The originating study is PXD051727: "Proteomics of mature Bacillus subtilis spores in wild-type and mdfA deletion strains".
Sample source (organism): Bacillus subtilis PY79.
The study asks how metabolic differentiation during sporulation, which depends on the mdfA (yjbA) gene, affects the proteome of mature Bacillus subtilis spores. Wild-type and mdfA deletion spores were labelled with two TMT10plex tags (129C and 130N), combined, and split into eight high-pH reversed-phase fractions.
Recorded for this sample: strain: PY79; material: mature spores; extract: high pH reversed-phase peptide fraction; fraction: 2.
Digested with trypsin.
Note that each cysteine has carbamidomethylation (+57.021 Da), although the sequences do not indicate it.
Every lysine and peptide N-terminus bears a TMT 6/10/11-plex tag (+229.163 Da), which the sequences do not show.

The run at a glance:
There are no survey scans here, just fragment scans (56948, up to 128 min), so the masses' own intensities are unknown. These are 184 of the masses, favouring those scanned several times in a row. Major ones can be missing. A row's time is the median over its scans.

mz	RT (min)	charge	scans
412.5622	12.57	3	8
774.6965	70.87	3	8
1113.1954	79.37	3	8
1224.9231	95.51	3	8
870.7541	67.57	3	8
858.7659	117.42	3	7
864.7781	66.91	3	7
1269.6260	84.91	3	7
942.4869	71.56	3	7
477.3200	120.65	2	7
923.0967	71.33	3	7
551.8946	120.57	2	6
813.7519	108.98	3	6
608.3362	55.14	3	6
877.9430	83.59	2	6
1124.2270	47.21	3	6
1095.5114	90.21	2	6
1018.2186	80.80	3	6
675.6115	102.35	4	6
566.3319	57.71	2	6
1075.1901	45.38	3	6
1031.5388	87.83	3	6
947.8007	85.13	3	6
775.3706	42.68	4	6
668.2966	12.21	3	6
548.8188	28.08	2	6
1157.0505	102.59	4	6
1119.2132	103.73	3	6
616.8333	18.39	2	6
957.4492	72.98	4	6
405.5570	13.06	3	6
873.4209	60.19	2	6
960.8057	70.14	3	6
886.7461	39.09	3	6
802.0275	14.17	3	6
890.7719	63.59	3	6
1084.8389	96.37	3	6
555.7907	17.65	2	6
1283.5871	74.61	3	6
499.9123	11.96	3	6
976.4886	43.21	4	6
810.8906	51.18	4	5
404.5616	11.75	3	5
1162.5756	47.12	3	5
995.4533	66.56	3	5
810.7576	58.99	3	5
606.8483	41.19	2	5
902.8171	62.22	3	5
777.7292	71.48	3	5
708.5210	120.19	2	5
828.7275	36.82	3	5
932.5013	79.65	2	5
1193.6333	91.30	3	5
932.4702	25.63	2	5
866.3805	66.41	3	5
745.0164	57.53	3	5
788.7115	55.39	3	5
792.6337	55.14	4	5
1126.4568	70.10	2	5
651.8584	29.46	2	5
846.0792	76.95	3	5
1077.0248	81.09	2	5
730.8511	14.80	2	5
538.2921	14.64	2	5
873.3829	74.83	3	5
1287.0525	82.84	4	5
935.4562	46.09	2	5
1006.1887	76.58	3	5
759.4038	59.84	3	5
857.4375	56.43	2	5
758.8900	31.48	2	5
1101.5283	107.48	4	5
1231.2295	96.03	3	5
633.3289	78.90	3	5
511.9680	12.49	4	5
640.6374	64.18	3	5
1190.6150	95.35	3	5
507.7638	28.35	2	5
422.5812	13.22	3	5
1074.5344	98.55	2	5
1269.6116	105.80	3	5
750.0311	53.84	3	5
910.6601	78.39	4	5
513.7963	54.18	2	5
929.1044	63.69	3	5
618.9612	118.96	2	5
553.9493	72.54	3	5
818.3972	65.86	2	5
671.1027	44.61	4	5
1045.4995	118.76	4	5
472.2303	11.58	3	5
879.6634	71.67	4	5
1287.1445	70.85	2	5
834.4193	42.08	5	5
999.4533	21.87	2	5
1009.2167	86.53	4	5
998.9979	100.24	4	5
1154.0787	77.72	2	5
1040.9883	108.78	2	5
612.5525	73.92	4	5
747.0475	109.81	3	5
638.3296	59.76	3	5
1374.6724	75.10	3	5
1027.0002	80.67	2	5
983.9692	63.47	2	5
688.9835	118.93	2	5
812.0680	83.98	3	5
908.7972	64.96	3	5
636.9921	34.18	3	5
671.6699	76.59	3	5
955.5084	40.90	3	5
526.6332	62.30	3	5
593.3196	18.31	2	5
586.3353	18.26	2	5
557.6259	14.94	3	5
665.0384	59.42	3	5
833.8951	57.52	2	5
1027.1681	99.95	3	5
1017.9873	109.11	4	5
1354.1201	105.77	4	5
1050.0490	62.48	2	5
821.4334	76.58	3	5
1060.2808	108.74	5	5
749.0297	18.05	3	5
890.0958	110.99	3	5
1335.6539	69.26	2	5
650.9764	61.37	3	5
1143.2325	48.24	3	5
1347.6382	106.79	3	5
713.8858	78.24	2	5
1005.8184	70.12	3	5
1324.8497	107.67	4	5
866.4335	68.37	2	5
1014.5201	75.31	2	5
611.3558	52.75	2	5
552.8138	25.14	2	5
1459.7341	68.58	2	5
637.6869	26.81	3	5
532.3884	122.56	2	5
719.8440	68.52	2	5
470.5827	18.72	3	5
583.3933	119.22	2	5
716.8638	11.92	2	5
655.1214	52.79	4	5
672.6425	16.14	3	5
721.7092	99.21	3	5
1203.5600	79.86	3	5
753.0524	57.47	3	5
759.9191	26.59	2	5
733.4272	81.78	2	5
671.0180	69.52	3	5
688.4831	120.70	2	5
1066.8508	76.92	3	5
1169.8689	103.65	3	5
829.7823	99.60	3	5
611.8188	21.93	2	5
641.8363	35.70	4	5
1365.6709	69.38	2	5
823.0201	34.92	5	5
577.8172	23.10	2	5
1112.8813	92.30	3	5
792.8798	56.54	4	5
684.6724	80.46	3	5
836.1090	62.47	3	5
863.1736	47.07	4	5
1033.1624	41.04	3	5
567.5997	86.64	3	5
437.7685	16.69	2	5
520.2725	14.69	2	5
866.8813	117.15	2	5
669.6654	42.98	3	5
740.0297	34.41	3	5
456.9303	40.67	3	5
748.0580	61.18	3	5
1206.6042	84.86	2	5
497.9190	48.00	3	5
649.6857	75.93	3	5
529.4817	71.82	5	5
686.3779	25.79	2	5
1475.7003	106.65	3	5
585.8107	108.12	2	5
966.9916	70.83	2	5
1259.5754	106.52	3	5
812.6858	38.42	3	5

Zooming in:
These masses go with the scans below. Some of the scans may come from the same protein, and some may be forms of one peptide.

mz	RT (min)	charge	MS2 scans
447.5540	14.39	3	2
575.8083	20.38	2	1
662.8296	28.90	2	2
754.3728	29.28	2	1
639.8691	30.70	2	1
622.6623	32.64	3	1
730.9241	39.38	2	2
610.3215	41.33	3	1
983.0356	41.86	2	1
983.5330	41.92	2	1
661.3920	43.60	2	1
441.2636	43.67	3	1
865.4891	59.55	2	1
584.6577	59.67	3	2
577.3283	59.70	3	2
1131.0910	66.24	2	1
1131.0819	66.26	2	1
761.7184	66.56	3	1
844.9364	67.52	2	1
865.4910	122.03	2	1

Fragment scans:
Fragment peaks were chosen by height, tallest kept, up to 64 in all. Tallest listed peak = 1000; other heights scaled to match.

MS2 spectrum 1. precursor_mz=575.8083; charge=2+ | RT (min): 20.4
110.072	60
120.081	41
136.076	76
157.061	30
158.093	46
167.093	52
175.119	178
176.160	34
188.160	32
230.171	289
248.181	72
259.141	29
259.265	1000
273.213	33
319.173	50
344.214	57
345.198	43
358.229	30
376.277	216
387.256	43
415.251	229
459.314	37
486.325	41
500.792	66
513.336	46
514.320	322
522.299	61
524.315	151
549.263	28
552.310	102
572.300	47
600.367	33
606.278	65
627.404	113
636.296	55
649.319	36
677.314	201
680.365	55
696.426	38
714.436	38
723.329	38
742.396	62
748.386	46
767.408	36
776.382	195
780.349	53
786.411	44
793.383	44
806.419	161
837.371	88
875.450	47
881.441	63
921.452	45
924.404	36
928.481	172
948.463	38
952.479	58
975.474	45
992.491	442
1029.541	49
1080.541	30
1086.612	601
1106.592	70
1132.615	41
Identified fragments:
* 158.093 = y1-NH3+
* 175.119 = y1+
* 230.171 = cleaved tag
* 259.141 = y2-NH3+
* 345.198 = b1+
* 606.278 = b3+
* 649.319 = a4+
* 677.314 = b4+
* 748.386 = a5+
* 776.382 = b5+
* 806.419 = y7+
* 875.450 = b6+
Proposed peptide: DTCAVVTR, highly likely
From: IMPACT family member YvyE (yvyE, P32437)
Apparently also in the isolation window: NAVISSSGGSSTEGSR/3 at m/z 575.63, with y3+ 319.173, b2+ 415.251, b3+ 514.320, y5+ 549.263, b4+ 627.404, y6+ 636.296, b5+ 714.436, y7+ 723.329, y8+ 780.349, y9+ 837.371, y10+ 924.404

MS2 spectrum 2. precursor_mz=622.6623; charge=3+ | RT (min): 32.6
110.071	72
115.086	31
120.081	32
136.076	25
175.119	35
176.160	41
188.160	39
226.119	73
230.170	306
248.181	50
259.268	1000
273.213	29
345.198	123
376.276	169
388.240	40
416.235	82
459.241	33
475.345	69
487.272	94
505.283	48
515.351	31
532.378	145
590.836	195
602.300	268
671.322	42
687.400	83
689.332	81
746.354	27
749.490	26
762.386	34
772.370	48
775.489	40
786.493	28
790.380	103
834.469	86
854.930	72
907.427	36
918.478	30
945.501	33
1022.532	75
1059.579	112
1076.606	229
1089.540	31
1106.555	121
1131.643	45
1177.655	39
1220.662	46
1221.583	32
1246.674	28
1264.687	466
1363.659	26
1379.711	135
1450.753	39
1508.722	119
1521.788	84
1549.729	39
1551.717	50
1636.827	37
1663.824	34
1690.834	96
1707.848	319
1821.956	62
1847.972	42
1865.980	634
Identified fragments:
* 120.081 = imm(F)
* 230.170 = cleaved tag
* 345.198 = b1+
* 376.276 = y1+
* 388.240 = a2+
* 416.235 = b2+
* 487.272 = b3+
* 515.351 = y2-NH3+
* 532.378 = y2+
* 602.300 = b4+
* 671.322 = b5-H2O+
* 687.400 = y4-NH3+
* 689.332 = b5+
* 762.386 = a6+
* 772.370 = b6-H2O+
* 790.380 = b6+
* 834.469 = y5-NH3+
* 1059.579 = y7-NH3+
* 1076.606 = y7+
* 1177.655 = y8+
* 1246.674 = y9-H2O+
* 1264.687 = y9+
* 1379.711 = y10+
* 1450.753 = y11+
* 1521.788 = y12+
* 1865.980 = prec+
Proposed peptide: DAAN[Deamidated]STPQFGDRK, almost certain
From: Delta-aminolevulinic acid dehydratase (hemB, P30950)

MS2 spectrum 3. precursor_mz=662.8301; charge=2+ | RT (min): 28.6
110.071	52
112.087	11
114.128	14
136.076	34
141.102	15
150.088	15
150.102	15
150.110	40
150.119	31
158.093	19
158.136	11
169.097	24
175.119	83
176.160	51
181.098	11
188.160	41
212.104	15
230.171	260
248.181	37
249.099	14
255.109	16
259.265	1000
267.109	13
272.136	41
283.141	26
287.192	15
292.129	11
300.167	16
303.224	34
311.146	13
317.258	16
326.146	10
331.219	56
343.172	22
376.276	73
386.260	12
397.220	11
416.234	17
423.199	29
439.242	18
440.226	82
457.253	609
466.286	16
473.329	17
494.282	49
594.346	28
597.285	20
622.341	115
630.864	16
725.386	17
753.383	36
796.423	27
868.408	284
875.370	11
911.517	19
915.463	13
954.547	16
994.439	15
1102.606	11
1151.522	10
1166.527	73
Identified fragments:
* 112.087 = imm(R-NH3)
* 136.076 = imm(Y)
* 141.102 = internal PA-CO
* 158.093 = y1-NH3+
* 169.097 = internal PA
* 175.119 = y1+
* 230.171 = cleaved tag
* 272.136 = y2-NH3+
* 283.141 = internal PAN
* 292.129 = internal YQ
* 303.224 = a1+
* 331.219 = b1+
* 343.172 = y3-NH3+
* 439.242 = y4-H2O+
* 440.226 = y4-NH3+
* 457.253 = y4+
* 466.286 = a2+
* 494.282 = b2+
* 594.346 = a3+
* 622.341 = b3+
* 725.386 = a4+
* 753.383 = b4+
* 868.408 = b5+
* 994.439 = y8+
Proposed peptide: TYQMDPANR, almost certain
From: Delta-aminolevulinic acid dehydratase (hemB, P30950)

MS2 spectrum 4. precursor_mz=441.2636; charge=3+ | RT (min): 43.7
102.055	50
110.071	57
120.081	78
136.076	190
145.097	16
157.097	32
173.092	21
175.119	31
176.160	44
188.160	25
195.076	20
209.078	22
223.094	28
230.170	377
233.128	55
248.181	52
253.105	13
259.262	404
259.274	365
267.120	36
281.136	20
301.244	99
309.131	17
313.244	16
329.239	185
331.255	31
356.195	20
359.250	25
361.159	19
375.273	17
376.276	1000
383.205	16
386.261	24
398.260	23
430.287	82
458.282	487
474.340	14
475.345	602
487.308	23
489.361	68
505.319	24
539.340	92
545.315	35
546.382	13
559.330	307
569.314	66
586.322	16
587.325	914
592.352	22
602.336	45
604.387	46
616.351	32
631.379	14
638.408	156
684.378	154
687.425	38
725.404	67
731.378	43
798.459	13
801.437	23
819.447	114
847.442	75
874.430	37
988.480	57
Identified fragments:
* 102.055 = imm(E)
* 136.076 = imm(Y)
* 230.170 = cleaved tag
* 301.244 = a1+
* 329.239 = b1+
* 359.250 = y1-NH3+
* 376.276 = y1+
* 430.287 = a2+
* 458.282 = b2+
* 475.345 = y2+
* 559.330 = a3+
* 569.314 = b3-H2O+
* 587.325 = b3+
* 638.408 = y3+
* 684.378 = b4+
* 819.447 = a5+
* 847.442 = b5+
Proposed peptide: VEEPYVK, almost certain
From: Elongation factor 4 (lepA, P37949)

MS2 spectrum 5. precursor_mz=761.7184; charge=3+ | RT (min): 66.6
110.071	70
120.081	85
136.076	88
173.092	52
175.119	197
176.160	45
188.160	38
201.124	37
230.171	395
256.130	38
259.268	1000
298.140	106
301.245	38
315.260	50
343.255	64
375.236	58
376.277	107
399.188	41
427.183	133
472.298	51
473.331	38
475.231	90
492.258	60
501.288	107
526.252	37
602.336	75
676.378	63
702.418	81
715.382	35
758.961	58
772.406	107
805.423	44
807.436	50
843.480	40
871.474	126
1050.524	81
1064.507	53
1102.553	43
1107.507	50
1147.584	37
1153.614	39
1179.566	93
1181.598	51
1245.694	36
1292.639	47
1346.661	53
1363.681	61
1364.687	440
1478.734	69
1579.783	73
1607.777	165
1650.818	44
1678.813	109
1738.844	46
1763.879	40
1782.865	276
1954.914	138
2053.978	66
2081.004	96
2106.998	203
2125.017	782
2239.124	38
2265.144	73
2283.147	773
Identified fragments: none
Proposed peptide: none found

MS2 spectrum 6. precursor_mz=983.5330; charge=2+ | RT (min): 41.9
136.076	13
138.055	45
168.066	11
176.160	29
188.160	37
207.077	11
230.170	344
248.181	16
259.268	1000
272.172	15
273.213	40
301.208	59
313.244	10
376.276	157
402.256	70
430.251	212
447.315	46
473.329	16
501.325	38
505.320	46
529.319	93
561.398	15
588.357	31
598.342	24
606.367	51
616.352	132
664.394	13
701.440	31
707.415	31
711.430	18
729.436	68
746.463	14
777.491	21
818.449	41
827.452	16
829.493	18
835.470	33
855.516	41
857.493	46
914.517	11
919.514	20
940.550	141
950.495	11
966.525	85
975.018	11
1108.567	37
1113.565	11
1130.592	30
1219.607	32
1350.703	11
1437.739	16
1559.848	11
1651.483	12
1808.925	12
Identified fragments:
* 230.170 = cleaved tag
* 273.213 = a1+
* 301.208 = b1+
* 376.276 = y1+
* 402.256 = a2+
* 430.251 = b2+
* 501.325 = a3+
* 505.320 = y2+
* 529.319 = b3+
* 588.357 = y3-H2O+
* 598.342 = b4-H2O+
* 606.367 = y3+
* 616.352 = b4+
* 701.440 = a5+
* 707.415 = y4+
* 711.430 = b5-H2O+
* 729.436 = b5+
* 818.449 = y5-NH3+
* 835.470 = y5+
* 857.493 = b6+
* 914.517 = b7+
* 950.495 = y6+
* 1108.567 = y8+
* 1113.565 = b9-NH3+
* 1130.592 = b9+
* 1219.607 = y9-NH3+
Proposed peptide: AEVSLQGTDQTTEK with an M+1 precursor, almost certain
From: Uncharacterized ABC transporter ATP-binding protein YdbJ (ydbJ, P96605)

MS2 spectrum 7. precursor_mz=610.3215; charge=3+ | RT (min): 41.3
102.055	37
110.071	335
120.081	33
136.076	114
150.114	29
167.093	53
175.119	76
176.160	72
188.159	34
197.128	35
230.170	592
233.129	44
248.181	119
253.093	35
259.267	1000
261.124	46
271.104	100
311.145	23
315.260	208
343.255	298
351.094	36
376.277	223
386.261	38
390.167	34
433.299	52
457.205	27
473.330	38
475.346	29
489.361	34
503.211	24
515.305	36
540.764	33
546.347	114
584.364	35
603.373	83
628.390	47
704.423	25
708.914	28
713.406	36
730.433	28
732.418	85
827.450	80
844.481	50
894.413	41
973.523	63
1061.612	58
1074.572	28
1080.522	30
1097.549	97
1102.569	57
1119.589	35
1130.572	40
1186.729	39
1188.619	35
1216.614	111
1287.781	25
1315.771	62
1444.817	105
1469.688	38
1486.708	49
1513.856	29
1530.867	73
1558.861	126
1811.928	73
Identified fragments:
* 102.055 = imm(E)
* 110.071 = imm(H)
* 136.076 = imm(Y)
* 230.170 = cleaved tag
* 253.093 = y2-H2O+
* 271.104 = y2+
* 315.260 = a1+
* 343.255 = b1+
* 390.167 = internal PYE
* 540.764 = y7-NH3++
* 584.364 = internal EPK
* 603.373 = b3+
* 704.423 = a4+
* 713.406 = internal EPKE
* 732.418 = b4+
* 827.450 = internal PKEEN
* 844.481 = internal PYEPK
* 973.523 = internal PYEPKE
* 1080.522 = y7-NH3+
* 1097.549 = y7+
* 1186.729 = b6+
* 1287.781 = a7+
* 1315.771 = b7+
* 1444.817 = b8+
* 1469.688 = y10-NH3+
* 1486.708 = y10+
* 1530.867 = a9+
* 1558.861 = b9+
Proposed peptide: IPYEPKEENHD, almost certain
From: Sensor histidine kinase MalK (malK, O05250)

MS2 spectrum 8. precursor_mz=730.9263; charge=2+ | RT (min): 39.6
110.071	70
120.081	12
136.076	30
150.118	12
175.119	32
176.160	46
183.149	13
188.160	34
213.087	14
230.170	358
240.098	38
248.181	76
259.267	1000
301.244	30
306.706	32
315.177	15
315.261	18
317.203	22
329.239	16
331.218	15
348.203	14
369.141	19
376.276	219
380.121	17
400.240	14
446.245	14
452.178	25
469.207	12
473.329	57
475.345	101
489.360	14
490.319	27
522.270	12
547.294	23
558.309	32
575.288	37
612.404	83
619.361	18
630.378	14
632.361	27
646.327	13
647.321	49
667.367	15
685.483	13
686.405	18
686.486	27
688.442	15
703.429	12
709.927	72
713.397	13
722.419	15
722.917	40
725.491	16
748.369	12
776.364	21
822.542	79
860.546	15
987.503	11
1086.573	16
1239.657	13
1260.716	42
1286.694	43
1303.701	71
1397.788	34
Identified fragments:
* 230.170 = cleaved tag
* 331.218 = b1+
* 376.276 = y1+
* 400.240 = b2-H2O+
* 475.345 = y2+
* 647.321 = b4+
* 685.483 = y4+
* 748.369 = a5+
* 776.364 = b5+
Proposed peptide: TSNDEPLVK, highly likely
From: Bifunctional protein PyrR (pyrR, P39765)

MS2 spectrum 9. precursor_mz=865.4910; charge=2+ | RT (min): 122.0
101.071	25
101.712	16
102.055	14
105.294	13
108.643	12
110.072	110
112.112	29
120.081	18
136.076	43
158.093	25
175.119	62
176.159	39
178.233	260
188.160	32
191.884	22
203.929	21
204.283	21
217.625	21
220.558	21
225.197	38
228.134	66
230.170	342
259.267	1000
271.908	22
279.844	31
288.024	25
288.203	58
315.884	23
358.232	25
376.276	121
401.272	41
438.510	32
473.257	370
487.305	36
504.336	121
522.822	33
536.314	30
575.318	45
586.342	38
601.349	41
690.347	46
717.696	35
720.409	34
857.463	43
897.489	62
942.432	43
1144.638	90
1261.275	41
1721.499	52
Identified fragments:
* 101.071 = imm(Q)
* 230.170 = cleaved tag
* 358.232 = b2+
* 376.276 = y1+
* 473.257 = b3+
* 487.305 = y2-NH3+
* 504.336 = y2+
* 586.342 = b4+
* 601.349 = y3-H2O+
* 720.409 = y4+
* 897.489 = b7+
* 1144.638 = y8+
Proposed peptide: GADIPVDITDQK, almost certain
From: Bifunctional protein PyrR (pyrR, P39765)

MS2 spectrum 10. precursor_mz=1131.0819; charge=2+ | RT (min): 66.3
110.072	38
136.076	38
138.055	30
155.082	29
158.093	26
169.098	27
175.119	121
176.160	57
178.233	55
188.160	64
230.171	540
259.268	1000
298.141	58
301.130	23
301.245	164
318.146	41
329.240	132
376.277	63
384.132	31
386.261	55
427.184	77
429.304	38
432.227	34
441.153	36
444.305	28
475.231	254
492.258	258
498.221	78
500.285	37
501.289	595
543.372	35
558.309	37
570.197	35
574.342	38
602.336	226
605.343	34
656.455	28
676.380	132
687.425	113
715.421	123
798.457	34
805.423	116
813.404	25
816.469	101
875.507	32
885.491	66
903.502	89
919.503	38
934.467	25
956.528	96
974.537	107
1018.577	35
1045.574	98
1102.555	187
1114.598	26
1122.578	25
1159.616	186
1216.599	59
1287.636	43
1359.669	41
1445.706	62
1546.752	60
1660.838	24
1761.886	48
Identified fragments:
* 136.076 = imm(Y)
* 155.082 = internal PG
* 158.093 = y1-NH3+
* 169.098 = internal PA
* 175.119 = y1+
* 230.171 = cleaved tag
* 298.141 = internal PAE
* 301.245 = a1+
* 318.146 = internal PGY
* 329.240 = b1+
* 386.261 = b2+
* 427.184 = internal PAEE
* 475.231 = y4-NH3+
* 492.258 = y4+
* 498.221 = internal PAEEA
* 501.289 = b3+
* 574.342 = a4+
* 602.336 = b4+
* 605.343 = y5+
* 676.380 = y6+
* 687.425 = a5+
* 715.421 = b5+
* 798.457 = b6-H2O+
* 805.423 = y7+
* 816.469 = b6+
* 875.507 = a7+
* 885.491 = b7-H2O+
* 903.502 = b7+
* 934.467 = y8+
* 956.528 = b8-H2O+
* 974.537 = b8+
* 1045.574 = b9+
* 1102.555 = y10+
* 1122.578 = prec-NH3++
* 1159.616 = b10+
* 1216.599 = y11+
* 1287.636 = y12+
* 1445.706 = y14+
* 1546.752 = y15+
Proposed peptide: VGDTITSAANPAEEALPGYR, almost certain
From: Elongation factor 4 (lepA, P37949)

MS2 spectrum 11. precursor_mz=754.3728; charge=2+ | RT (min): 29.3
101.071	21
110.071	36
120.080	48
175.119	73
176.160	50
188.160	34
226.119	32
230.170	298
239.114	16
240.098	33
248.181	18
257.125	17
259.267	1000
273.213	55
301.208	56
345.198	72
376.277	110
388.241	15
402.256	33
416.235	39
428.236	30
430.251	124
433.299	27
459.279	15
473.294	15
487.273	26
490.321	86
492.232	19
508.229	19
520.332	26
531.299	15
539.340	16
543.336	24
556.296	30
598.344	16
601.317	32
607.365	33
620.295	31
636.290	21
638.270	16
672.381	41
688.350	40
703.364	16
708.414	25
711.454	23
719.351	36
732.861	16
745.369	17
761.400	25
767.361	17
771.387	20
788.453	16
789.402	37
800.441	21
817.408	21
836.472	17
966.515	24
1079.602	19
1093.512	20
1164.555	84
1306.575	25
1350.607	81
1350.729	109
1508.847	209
Relative to scan 2, the neutral mass is about 358.23 Da lighter. Shared peaks include scan 2's b1+, b2+ and b3+.
Identified fragments:
* 101.071 = imm(Q)
* 120.080 = imm(F)
* 175.119 = y1+
* 230.170 = cleaved tag
* 345.198 = b1+
* 388.241 = a2+
* 416.235 = b2+
* 459.279 = a3+
* 487.273 = b3+
* 601.317 = b4+
* 688.350 = b5+
* 719.351 = y6+
* 745.369 = prec-H2O++
* 761.400 = a6+
* 771.387 = b6-H2O+
* 789.402 = b6+
Proposed peptide: DAANSTPQFGDR, highly likely
From: Delta-aminolevulinic acid dehydratase (hemB, P30950)
Apparently also in the isolation window: AEIEQTSSGK/2 at m/z 754.42, with y1+ 376.277, b2+ 430.251, y2+ 433.299, y3+ 520.332, b3+ 543.336, y4+ 607.365, b4+ 672.381, y5+ 708.414, b5+ 800.441, y6+ 836.472

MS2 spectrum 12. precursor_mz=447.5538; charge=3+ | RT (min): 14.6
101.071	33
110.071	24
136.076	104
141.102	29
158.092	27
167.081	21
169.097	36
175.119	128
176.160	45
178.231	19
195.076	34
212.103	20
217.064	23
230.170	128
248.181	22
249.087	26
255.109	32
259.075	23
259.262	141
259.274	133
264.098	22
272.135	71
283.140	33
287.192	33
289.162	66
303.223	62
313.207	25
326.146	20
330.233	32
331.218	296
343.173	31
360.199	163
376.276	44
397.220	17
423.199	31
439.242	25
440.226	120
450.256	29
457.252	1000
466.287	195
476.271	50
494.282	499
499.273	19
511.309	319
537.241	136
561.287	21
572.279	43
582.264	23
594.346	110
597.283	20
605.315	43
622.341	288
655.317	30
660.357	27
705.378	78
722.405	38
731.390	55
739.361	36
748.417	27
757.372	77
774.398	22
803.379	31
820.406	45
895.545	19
Relative to scan 3, the neutral mass is about 15.99 Da heavier. Shared peaks include scan 3's b1+, b2+, b3+, y1+ and y4+.
Identified fragments:
* 101.071 = imm(Q)
* 136.076 = imm(Y)
* 141.102 = internal PA-CO
* 158.092 = y1-NH3+
* 169.097 = internal PA
* 175.119 = y1+
* 230.170 = cleaved tag
* 272.135 = y2-NH3+
* 283.140 = internal PAN
* 289.162 = y2+
* 303.223 = a1+
* 331.218 = b1+
* 343.173 = y3-NH3+
* 360.199 = y3+
* 439.242 = y4-H2O+
* 440.226 = y4-NH3+
* 457.252 = y4+
* 466.287 = a2+
* 476.271 = b2-H2O+
* 494.282 = b2+
* 572.279 = y5+
* 594.346 = a3+
* 605.315 = b3-NH3+
* 622.341 = b3+
* 655.317 = y6-CH4SO+
* 705.378 = b4-CH4SO+
* 820.406 = b5-CH4SO+
Proposed peptide: TYQM[Oxidation]DPANR, almost certain
From: Delta-aminolevulinic acid dehydratase (hemB, P30950)

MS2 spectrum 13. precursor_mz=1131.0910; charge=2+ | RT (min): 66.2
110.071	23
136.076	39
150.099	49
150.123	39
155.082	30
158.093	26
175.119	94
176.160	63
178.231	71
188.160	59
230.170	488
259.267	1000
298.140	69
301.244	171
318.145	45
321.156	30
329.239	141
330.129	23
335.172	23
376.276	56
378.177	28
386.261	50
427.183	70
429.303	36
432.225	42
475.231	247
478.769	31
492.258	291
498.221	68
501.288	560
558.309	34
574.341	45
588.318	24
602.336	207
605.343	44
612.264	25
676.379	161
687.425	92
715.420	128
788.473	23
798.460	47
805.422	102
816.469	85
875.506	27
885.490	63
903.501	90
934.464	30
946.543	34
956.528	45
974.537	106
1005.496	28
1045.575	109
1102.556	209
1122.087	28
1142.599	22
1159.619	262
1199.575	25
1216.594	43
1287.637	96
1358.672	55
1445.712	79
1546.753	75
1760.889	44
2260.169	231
The same precursor as scan 10 and at about the same time. The peaks in common include scan 10's y6+, y7+, y8+, y10+, y11+, y12+, y14+ and y15+.
Identified fragments:
* 136.076 = imm(Y)
* 155.082 = internal PG
* 158.093 = y1-NH3+
* 175.119 = y1+
* 230.170 = cleaved tag
* 298.140 = internal PAE
* 301.244 = a1+
* 318.145 = internal PGY
* 321.156 = y2-NH3+
* 329.239 = b1+
* 330.129 = internal AEE
* 378.177 = y3-NH3+
* 386.261 = b2+
* 427.183 = internal PAEE
* 475.231 = y4-NH3+
* 492.258 = y4+
* 498.221 = internal PAEEA
* 501.288 = b3+
* 574.341 = a4+
* 588.318 = y5-NH3+
* 602.336 = b4+
* 605.343 = y5+
* 676.379 = y6+
* 687.425 = a5+
* 715.420 = b5+
* 788.473 = a6+
* 798.460 = b6-H2O+
* 805.422 = y7+
* 816.469 = b6+
* 875.506 = a7+
* 885.490 = b7-H2O+
* 903.501 = b7+
* 934.464 = y8+
* 946.543 = a8+
* 956.528 = b8-H2O+
* 974.537 = b8+
* 1005.496 = y9+
* 1045.575 = b9+
* 1102.556 = y10+
* 1122.087 = prec-H2O++
* 1142.599 = b10-NH3+
* 1159.619 = b10+
* 1199.575 = y11-NH3+
* 1216.594 = y11+
* 1287.637 = y12+
* 1358.672 = y13+
* 1445.712 = y14+
* 1546.753 = y15+
* 1760.889 = y17+
Proposed peptide: VGDTITSAANPAEEALPGYR, highly likely
From: Elongation factor 4 (lepA, P37949)

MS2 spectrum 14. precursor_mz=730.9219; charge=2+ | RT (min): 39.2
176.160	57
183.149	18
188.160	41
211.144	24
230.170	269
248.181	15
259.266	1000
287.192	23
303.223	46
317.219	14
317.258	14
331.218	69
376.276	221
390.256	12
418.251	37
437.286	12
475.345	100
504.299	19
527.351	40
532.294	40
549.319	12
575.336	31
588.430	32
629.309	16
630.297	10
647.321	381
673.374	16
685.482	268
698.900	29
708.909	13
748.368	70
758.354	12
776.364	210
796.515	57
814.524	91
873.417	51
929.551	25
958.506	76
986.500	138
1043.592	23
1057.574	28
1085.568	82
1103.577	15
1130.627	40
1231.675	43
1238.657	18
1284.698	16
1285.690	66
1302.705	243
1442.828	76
The same precursor as scan 8 and at about the same time. Recurring here: that scan's b1+, b4+, b5+, y1+, y2+ and y4+.
Identified fragments:
* 183.149 = internal PL-CO
* 211.144 = internal PL
* 230.170 = cleaved tag
* 303.223 = a1+
* 331.218 = b1+
* 376.276 = y1+
* 390.256 = a2+
* 418.251 = b2+
* 475.345 = y2+
* 504.299 = a3+
* 532.294 = b3+
* 588.430 = y3+
* 629.309 = b4-H2O+
* 630.297 = b4-NH3+
* 647.321 = b4+
* 685.482 = y4+
* 748.368 = a5+
* 758.354 = b5-H2O+
* 776.364 = b5+
* 796.515 = y5-H2O+
* 814.524 = y5+
* 873.417 = b6+
* 929.551 = y6+
* 958.506 = a7+
* 986.500 = b7+
* 1043.592 = y7+
* 1057.574 = a8+
* 1085.568 = b8+
* 1130.627 = y8+
Proposed peptide: TSNDEPLVK, almost certain
From: Bifunctional protein PyrR (pyrR, P39765)

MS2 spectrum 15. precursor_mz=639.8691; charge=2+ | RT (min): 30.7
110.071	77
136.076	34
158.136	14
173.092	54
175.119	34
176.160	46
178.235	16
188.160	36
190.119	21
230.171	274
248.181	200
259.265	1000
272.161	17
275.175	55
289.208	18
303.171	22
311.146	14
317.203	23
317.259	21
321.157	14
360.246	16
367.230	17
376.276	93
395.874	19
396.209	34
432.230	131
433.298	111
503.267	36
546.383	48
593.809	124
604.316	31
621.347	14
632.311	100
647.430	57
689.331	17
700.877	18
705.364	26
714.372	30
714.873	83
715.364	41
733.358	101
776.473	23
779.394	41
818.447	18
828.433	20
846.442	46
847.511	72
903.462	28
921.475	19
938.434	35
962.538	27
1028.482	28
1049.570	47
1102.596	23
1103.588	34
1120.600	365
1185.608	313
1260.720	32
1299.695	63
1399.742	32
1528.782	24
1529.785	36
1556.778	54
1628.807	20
Identified fragments:
* 230.171 = cleaved tag
* 272.161 = internal TIG
* 289.208 = a1+
* 317.203 = b1+
* 376.276 = y1+
* 432.230 = b2+
* 433.298 = y2+
* 503.267 = b3+
* 546.383 = y3+
* 604.316 = a4+
* 632.311 = b4+
* 647.430 = y4+
* 705.364 = a5+
* 733.358 = b5+
* 776.473 = y5+
* 818.447 = a6+
* 828.433 = b6-H2O+
* 846.442 = b6+
* 847.511 = y6+
* 903.462 = b7+
* 962.538 = y7+
Proposed peptide: SDAETIGK, almost certain
From: Petrobactin-binding protein YclQ (yclQ, P94421)

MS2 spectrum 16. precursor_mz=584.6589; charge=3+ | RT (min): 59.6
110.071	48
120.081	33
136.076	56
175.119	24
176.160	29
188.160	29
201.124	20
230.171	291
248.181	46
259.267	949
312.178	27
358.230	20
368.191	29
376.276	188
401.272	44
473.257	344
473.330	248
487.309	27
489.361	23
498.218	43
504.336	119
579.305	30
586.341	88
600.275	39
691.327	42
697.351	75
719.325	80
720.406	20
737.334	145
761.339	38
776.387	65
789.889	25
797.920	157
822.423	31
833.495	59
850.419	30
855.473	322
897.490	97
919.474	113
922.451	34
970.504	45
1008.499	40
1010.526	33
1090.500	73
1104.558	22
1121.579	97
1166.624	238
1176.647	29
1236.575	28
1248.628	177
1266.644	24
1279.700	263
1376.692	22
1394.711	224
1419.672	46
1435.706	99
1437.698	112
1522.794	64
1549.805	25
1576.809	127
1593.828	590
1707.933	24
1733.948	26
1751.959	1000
Against scan 9, the neutral mass is about 21.99 Da heavier. The peaks in common include that scan's b2+, b3+, b4+, y1+, y2+ and y4+. Shifted by that mass: that scan's b7+ to 919.474, y8+ to 1166.624.
Identified fragments:
* 230.171 = cleaved tag
* 358.230 = b2+
* 376.276 = y1+
* 473.257 = b3+
* 487.309 = y2-NH3+
* 504.336 = y2+
* 586.341 = b4+
* 720.406 = y4+
* 833.495 = y5+
* 919.474 = b7+
* 970.504 = y6+
* 1166.624 = y8+
* 1248.628 = b10+
* 1279.700 = y9+
* 1376.692 = b11+
* 1751.959 = prec+
Proposed peptide: GADIPVDITDQK with a sodium ion in place of a proton (+21.982 Da); the site is not settled, highly likely
From: Bifunctional protein PyrR (pyrR, P39765)

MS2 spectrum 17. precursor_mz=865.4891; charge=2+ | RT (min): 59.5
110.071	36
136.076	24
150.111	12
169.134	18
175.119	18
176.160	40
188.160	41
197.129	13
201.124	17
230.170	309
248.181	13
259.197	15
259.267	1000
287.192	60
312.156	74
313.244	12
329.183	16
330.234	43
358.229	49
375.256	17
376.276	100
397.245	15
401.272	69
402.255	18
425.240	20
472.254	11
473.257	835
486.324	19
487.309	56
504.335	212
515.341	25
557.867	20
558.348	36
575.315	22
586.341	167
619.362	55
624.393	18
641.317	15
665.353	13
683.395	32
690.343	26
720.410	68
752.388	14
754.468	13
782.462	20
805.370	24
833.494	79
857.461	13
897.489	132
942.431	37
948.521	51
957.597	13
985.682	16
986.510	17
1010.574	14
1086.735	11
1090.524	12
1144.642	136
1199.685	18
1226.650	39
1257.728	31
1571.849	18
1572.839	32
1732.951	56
Same precursor as scan 9, but 62 min earlier. The peaks in common include scan 9's b2+, b3+, b4+, b7+, y1+, y2+, y4+ and y8+.
Identified fragments:
* 169.134 = internal PV-CO
* 197.129 = internal PV
* 230.170 = cleaved tag
* 259.197 = a1+
* 287.192 = b1+
* 312.156 = internal PVD
* 330.234 = a2+
* 358.229 = b2+
* 376.276 = y1+
* 425.240 = internal DIPV
* 473.257 = b3+
* 486.324 = y2-H2O+
* 487.309 = y2-NH3+
* 504.335 = y2+
* 558.348 = a4+
* 586.341 = b4+
* 619.362 = y3+
* 641.317 = internal PVDITD
* 683.395 = b5+
* 720.410 = y4+
* 754.468 = a6+
* 782.462 = b6+
* 833.494 = y5+
* 897.489 = b7+
* 948.521 = y6+
* 1010.574 = b8+
* 1144.642 = y8+
* 1226.650 = b10+
* 1257.728 = y9+
Proposed peptide: GADIPVDITDQK, almost certain
From: Bifunctional protein PyrR (pyrR, P39765)

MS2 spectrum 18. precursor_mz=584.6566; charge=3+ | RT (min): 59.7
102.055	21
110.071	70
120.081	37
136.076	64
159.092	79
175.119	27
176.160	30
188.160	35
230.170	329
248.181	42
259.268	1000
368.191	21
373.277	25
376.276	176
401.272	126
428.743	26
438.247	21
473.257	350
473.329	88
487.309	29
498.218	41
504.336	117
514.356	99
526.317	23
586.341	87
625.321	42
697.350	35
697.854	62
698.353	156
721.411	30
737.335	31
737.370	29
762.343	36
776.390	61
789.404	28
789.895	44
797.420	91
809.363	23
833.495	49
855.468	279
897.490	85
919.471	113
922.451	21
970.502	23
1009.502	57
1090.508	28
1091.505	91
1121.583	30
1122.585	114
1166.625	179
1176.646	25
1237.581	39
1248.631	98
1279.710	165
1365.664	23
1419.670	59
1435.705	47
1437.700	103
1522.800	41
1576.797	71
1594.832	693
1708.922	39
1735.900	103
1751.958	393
Same precursor as scan 16 and at about the same time. Shared peaks include scan 16's b7+, b10+, y1+, y2+, y5+, y6+, y8+ and y9+.
Identified fragments:
* 230.170 = cleaved tag
* 376.276 = y1+
* 473.257 = b3+
* 487.309 = y2-NH3+
* 504.336 = y2+
* 586.341 = b4+
* 833.495 = y5+
* 919.471 = b7+
* 970.502 = y6+
* 1166.625 = y8+
* 1248.631 = b10+
* 1279.710 = y9+
* 1751.958 = prec+
Proposed peptide: GADIPVDITDQK, carrying a sodium ion in place of a proton (+21.982 Da) at an undetermined site, highly likely
From: Bifunctional protein PyrR (pyrR, P39765)

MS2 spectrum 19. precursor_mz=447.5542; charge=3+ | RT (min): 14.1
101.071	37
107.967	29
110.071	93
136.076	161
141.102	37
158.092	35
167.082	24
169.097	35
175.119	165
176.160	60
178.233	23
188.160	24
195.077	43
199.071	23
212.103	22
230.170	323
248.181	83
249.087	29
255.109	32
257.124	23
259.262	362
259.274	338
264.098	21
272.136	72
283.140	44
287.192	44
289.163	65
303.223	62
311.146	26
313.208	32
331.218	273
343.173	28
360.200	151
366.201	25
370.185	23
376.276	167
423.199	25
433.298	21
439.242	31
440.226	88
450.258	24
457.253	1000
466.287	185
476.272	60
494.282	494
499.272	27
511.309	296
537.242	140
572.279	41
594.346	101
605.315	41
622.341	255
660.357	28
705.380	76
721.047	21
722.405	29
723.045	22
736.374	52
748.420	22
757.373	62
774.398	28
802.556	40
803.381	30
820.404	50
Same precursor as scan 12. The peaks in common include that scan's b1+, b2+, b3+, y1+, y2+, y3+, y4+ and y5+.
Identified fragments:
* 101.071 = imm(Q)
* 136.076 = imm(Y)
* 141.102 = internal PA-CO
* 158.092 = y1-NH3+
* 169.097 = internal PA
* 175.119 = y1+
* 230.170 = cleaved tag
* 272.136 = y2-NH3+
* 283.140 = internal PAN
* 289.163 = y2+
* 303.223 = a1+
* 331.218 = b1+
* 343.173 = y3-NH3+
* 360.200 = y3+
* 439.242 = y4-H2O+
* 440.226 = y4-NH3+
* 457.253 = y4+
* 466.287 = a2+
* 476.272 = b2-H2O+
* 494.282 = b2+
* 572.279 = y5+
* 594.346 = a3+
* 605.315 = b3-NH3+
* 622.341 = b3+
* 705.380 = b4-CH4SO+
* 820.404 = b5-CH4SO+
Proposed peptide: TYQM[Oxidation]DPANR, almost certain
From: Delta-aminolevulinic acid dehydratase (hemB, P30950)

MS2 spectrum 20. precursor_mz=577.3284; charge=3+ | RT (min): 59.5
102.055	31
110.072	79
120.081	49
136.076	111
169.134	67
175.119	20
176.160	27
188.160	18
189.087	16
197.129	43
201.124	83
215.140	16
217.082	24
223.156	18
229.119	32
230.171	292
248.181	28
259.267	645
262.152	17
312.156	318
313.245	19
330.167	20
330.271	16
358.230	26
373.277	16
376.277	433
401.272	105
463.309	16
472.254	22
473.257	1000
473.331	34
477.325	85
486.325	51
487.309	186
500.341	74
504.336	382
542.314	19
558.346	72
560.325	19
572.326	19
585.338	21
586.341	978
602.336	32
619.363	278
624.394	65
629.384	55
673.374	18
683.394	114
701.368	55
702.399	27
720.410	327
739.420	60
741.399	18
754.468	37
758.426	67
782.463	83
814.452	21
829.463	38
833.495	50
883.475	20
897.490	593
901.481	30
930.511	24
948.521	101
Same neutral mass as scan 17, in a different charge state and at about the same time. The peaks in common include that scan's b6+, b7+, y1+, y2+, y3+, y4+, y5+ and y6+.
Identified fragments:
* 169.134 = internal PV-CO
* 189.087 = internal TD-CO
* 197.129 = internal PV
* 201.124 = internal DI-CO
* 215.140 = internal IT
* 217.082 = internal TD
* 229.119 = internal DI
* 230.171 = cleaved tag
* 312.156 = internal PVD
* 330.167 = internal DIT
* 358.230 = b2+
* 376.277 = y1+
* 473.257 = b3+
* 486.325 = y2-H2O+
* 487.309 = y2-NH3+
* 504.336 = y2+
* 558.346 = a4+
* 586.341 = b4+
* 602.336 = y3-NH3+
* 619.363 = y3+
* 683.394 = b5+
* 702.399 = y4-H2O+
* 720.410 = y4+
* 754.468 = a6+
* 782.463 = b6+
* 833.495 = y5+
* 897.490 = b7+
* 930.511 = y6-H2O+
* 948.521 = y6+
Proposed peptide: GADIPVDITDQK, almost certain
From: Bifunctional protein PyrR (pyrR, P39765)

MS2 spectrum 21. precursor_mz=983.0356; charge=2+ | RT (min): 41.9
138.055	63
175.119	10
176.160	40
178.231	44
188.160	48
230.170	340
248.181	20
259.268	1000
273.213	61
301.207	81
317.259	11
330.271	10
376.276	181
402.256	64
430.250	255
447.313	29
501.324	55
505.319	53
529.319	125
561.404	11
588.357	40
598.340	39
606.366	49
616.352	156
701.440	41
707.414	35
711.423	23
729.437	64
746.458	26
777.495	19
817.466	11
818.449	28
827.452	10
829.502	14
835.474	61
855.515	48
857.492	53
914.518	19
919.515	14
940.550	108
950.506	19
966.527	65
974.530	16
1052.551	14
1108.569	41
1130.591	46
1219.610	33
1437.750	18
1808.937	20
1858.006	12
Identified fragments:
* 230.170 = cleaved tag
* 273.213 = a1+
* 301.207 = b1+
* 376.276 = y1+
* 402.256 = a2+
* 430.250 = b2+
* 501.324 = a3+
* 505.319 = y2+
* 529.319 = b3+
* 588.357 = y3-H2O+
* 598.340 = b4-H2O+
* 606.366 = y3+
* 616.352 = b4+
* 701.440 = a5+
* 707.414 = y4+
* 711.423 = b5-H2O+
* 729.437 = b5+
* 817.466 = y5-H2O+
* 818.449 = y5-NH3+
* 829.502 = a6+
* 835.474 = y5+
* 857.492 = b6+
* 914.518 = b7+
* 950.506 = y6+
* 1108.569 = y8+
* 1130.591 = b9+
* 1219.610 = y9-NH3+
Proposed peptide: AEVSLQGTDQTTEK, almost certain
From: Uncharacterized ABC transporter ATP-binding protein YdbJ (ydbJ, P96605)

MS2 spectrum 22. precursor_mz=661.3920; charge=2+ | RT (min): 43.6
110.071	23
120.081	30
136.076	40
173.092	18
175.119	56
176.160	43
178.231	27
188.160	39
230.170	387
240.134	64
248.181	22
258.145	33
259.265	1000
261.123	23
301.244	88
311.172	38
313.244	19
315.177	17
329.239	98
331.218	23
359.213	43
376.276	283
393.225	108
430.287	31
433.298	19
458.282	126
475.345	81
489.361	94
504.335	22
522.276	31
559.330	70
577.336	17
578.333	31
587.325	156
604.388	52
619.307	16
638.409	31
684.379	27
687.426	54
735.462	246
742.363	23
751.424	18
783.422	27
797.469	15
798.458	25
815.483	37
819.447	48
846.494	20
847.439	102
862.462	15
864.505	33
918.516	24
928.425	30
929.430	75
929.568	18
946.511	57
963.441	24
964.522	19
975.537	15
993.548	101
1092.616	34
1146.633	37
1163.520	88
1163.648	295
The same neutral mass as scan 4, at another charge and at about the same time. Shared peaks include scan 4's b1+, b2+, b3+, b4+, b5+, y1+, y2+ and y3+.
Identified fragments:
* 136.076 = imm(Y)
* 230.170 = cleaved tag
* 301.244 = a1+
* 329.239 = b1+
* 376.276 = y1+
* 430.287 = a2+
* 458.282 = b2+
* 475.345 = y2+
* 559.330 = a3+
* 587.325 = b3+
* 638.409 = y3+
* 684.379 = b4+
* 735.462 = y4+
* 819.447 = a5+
* 846.494 = y5-H2O+
* 847.439 = b5+
* 864.505 = y5+
* 918.516 = a6+
* 946.511 = b6+
* 975.537 = y6-H2O+
* 993.548 = y6+
Proposed peptide: VEEPYVK, almost certain
From: Elongation factor 4 (lepA, P37949)

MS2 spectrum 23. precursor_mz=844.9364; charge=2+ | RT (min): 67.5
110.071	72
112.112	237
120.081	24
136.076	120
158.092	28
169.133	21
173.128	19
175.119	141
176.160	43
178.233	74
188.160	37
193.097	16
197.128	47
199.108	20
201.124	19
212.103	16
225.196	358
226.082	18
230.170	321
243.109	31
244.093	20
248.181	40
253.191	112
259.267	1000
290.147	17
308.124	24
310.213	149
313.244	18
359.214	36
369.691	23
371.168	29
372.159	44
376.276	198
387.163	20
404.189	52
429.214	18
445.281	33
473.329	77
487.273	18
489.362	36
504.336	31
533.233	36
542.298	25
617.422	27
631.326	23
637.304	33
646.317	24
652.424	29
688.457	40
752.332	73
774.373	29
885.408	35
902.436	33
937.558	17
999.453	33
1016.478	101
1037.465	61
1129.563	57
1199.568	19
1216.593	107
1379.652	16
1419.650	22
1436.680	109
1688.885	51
Identified fragments:
* 136.076 = imm(Y)
* 230.170 = cleaved tag
* 359.214 = b1+
* 376.276 = y1+
* 489.362 = y2+
* 637.304 = b3+
* 652.424 = y3+
* 752.332 = b4+
* 937.558 = y6+
* 1037.465 = b7+
* 1688.885 = prec+
Proposed peptide: EYDDLGDYIK, highly likely
From: Sensor histidine kinase MalK (malK, O05250)

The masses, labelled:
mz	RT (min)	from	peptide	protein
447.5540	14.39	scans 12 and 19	TYQM[Oxidation]DPANR	hemB
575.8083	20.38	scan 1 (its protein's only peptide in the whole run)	DTCAVVTR	yvyE (rests on one peptide)
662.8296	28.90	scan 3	TYQMDPANR	hemB
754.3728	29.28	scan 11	DAANSTPQFGDR	hemB
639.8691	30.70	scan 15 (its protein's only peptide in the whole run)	SDAETIGK	yclQ (rests on one peptide)
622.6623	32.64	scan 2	DAAN[Deamidated]STPQFGDRK	hemB
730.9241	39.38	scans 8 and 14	TSNDEPLVK	pyrR
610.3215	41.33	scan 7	IPYEPKEENHD	malK
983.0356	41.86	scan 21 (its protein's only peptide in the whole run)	AEVSLQGTDQTTEK	ydbJ (rests on one peptide)
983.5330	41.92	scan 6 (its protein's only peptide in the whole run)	AEVSLQGTDQTTEK with an M+1 precursor	ydbJ (rests on one peptide)
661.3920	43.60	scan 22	VEEPYVK	lepA
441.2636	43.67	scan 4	VEEPYVK	lepA
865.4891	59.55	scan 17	GADIPVDITDQK	pyrR
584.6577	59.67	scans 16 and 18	GADIPVDITDQK with a sodium ion in place of a proton (+21.982 Da); the site is not settled	pyrR
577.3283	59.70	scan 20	GADIPVDITDQK	pyrR
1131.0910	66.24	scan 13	VGDTITSAANPAEEALPGYR	lepA
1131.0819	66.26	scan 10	VGDTITSAANPAEEALPGYR	lepA
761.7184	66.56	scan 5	unknown	-
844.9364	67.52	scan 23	EYDDLGDYIK	malK
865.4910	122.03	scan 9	GADIPVDITDQK	pyrR

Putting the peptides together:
- Scans 2, 3, 11, 12 and 19: 3 peptides of Delta-aminolevulinic acid dehydratase (hemB, P30950). These scans cover residues 206-227 of its 324 residues.
- Scans 4, 10, 13 and 22: 2 peptides of Elongation factor 4 (lepA, P37949). These scans cover residues 280-299 and 409-415 of its 612 residues.
- Scans 7 and 23: 2 peptides of Sensor histidine kinase MalK (malK, O05250). These scans cover residues 355-364 and 523-533 of its 533 residues.
- Scans 8, 9, 14, 16, 17, 18 and 20: 2 peptides of Bifunctional protein PyrR (pyrR, P39765). These scans cover residues 80-100 of its 181 residues.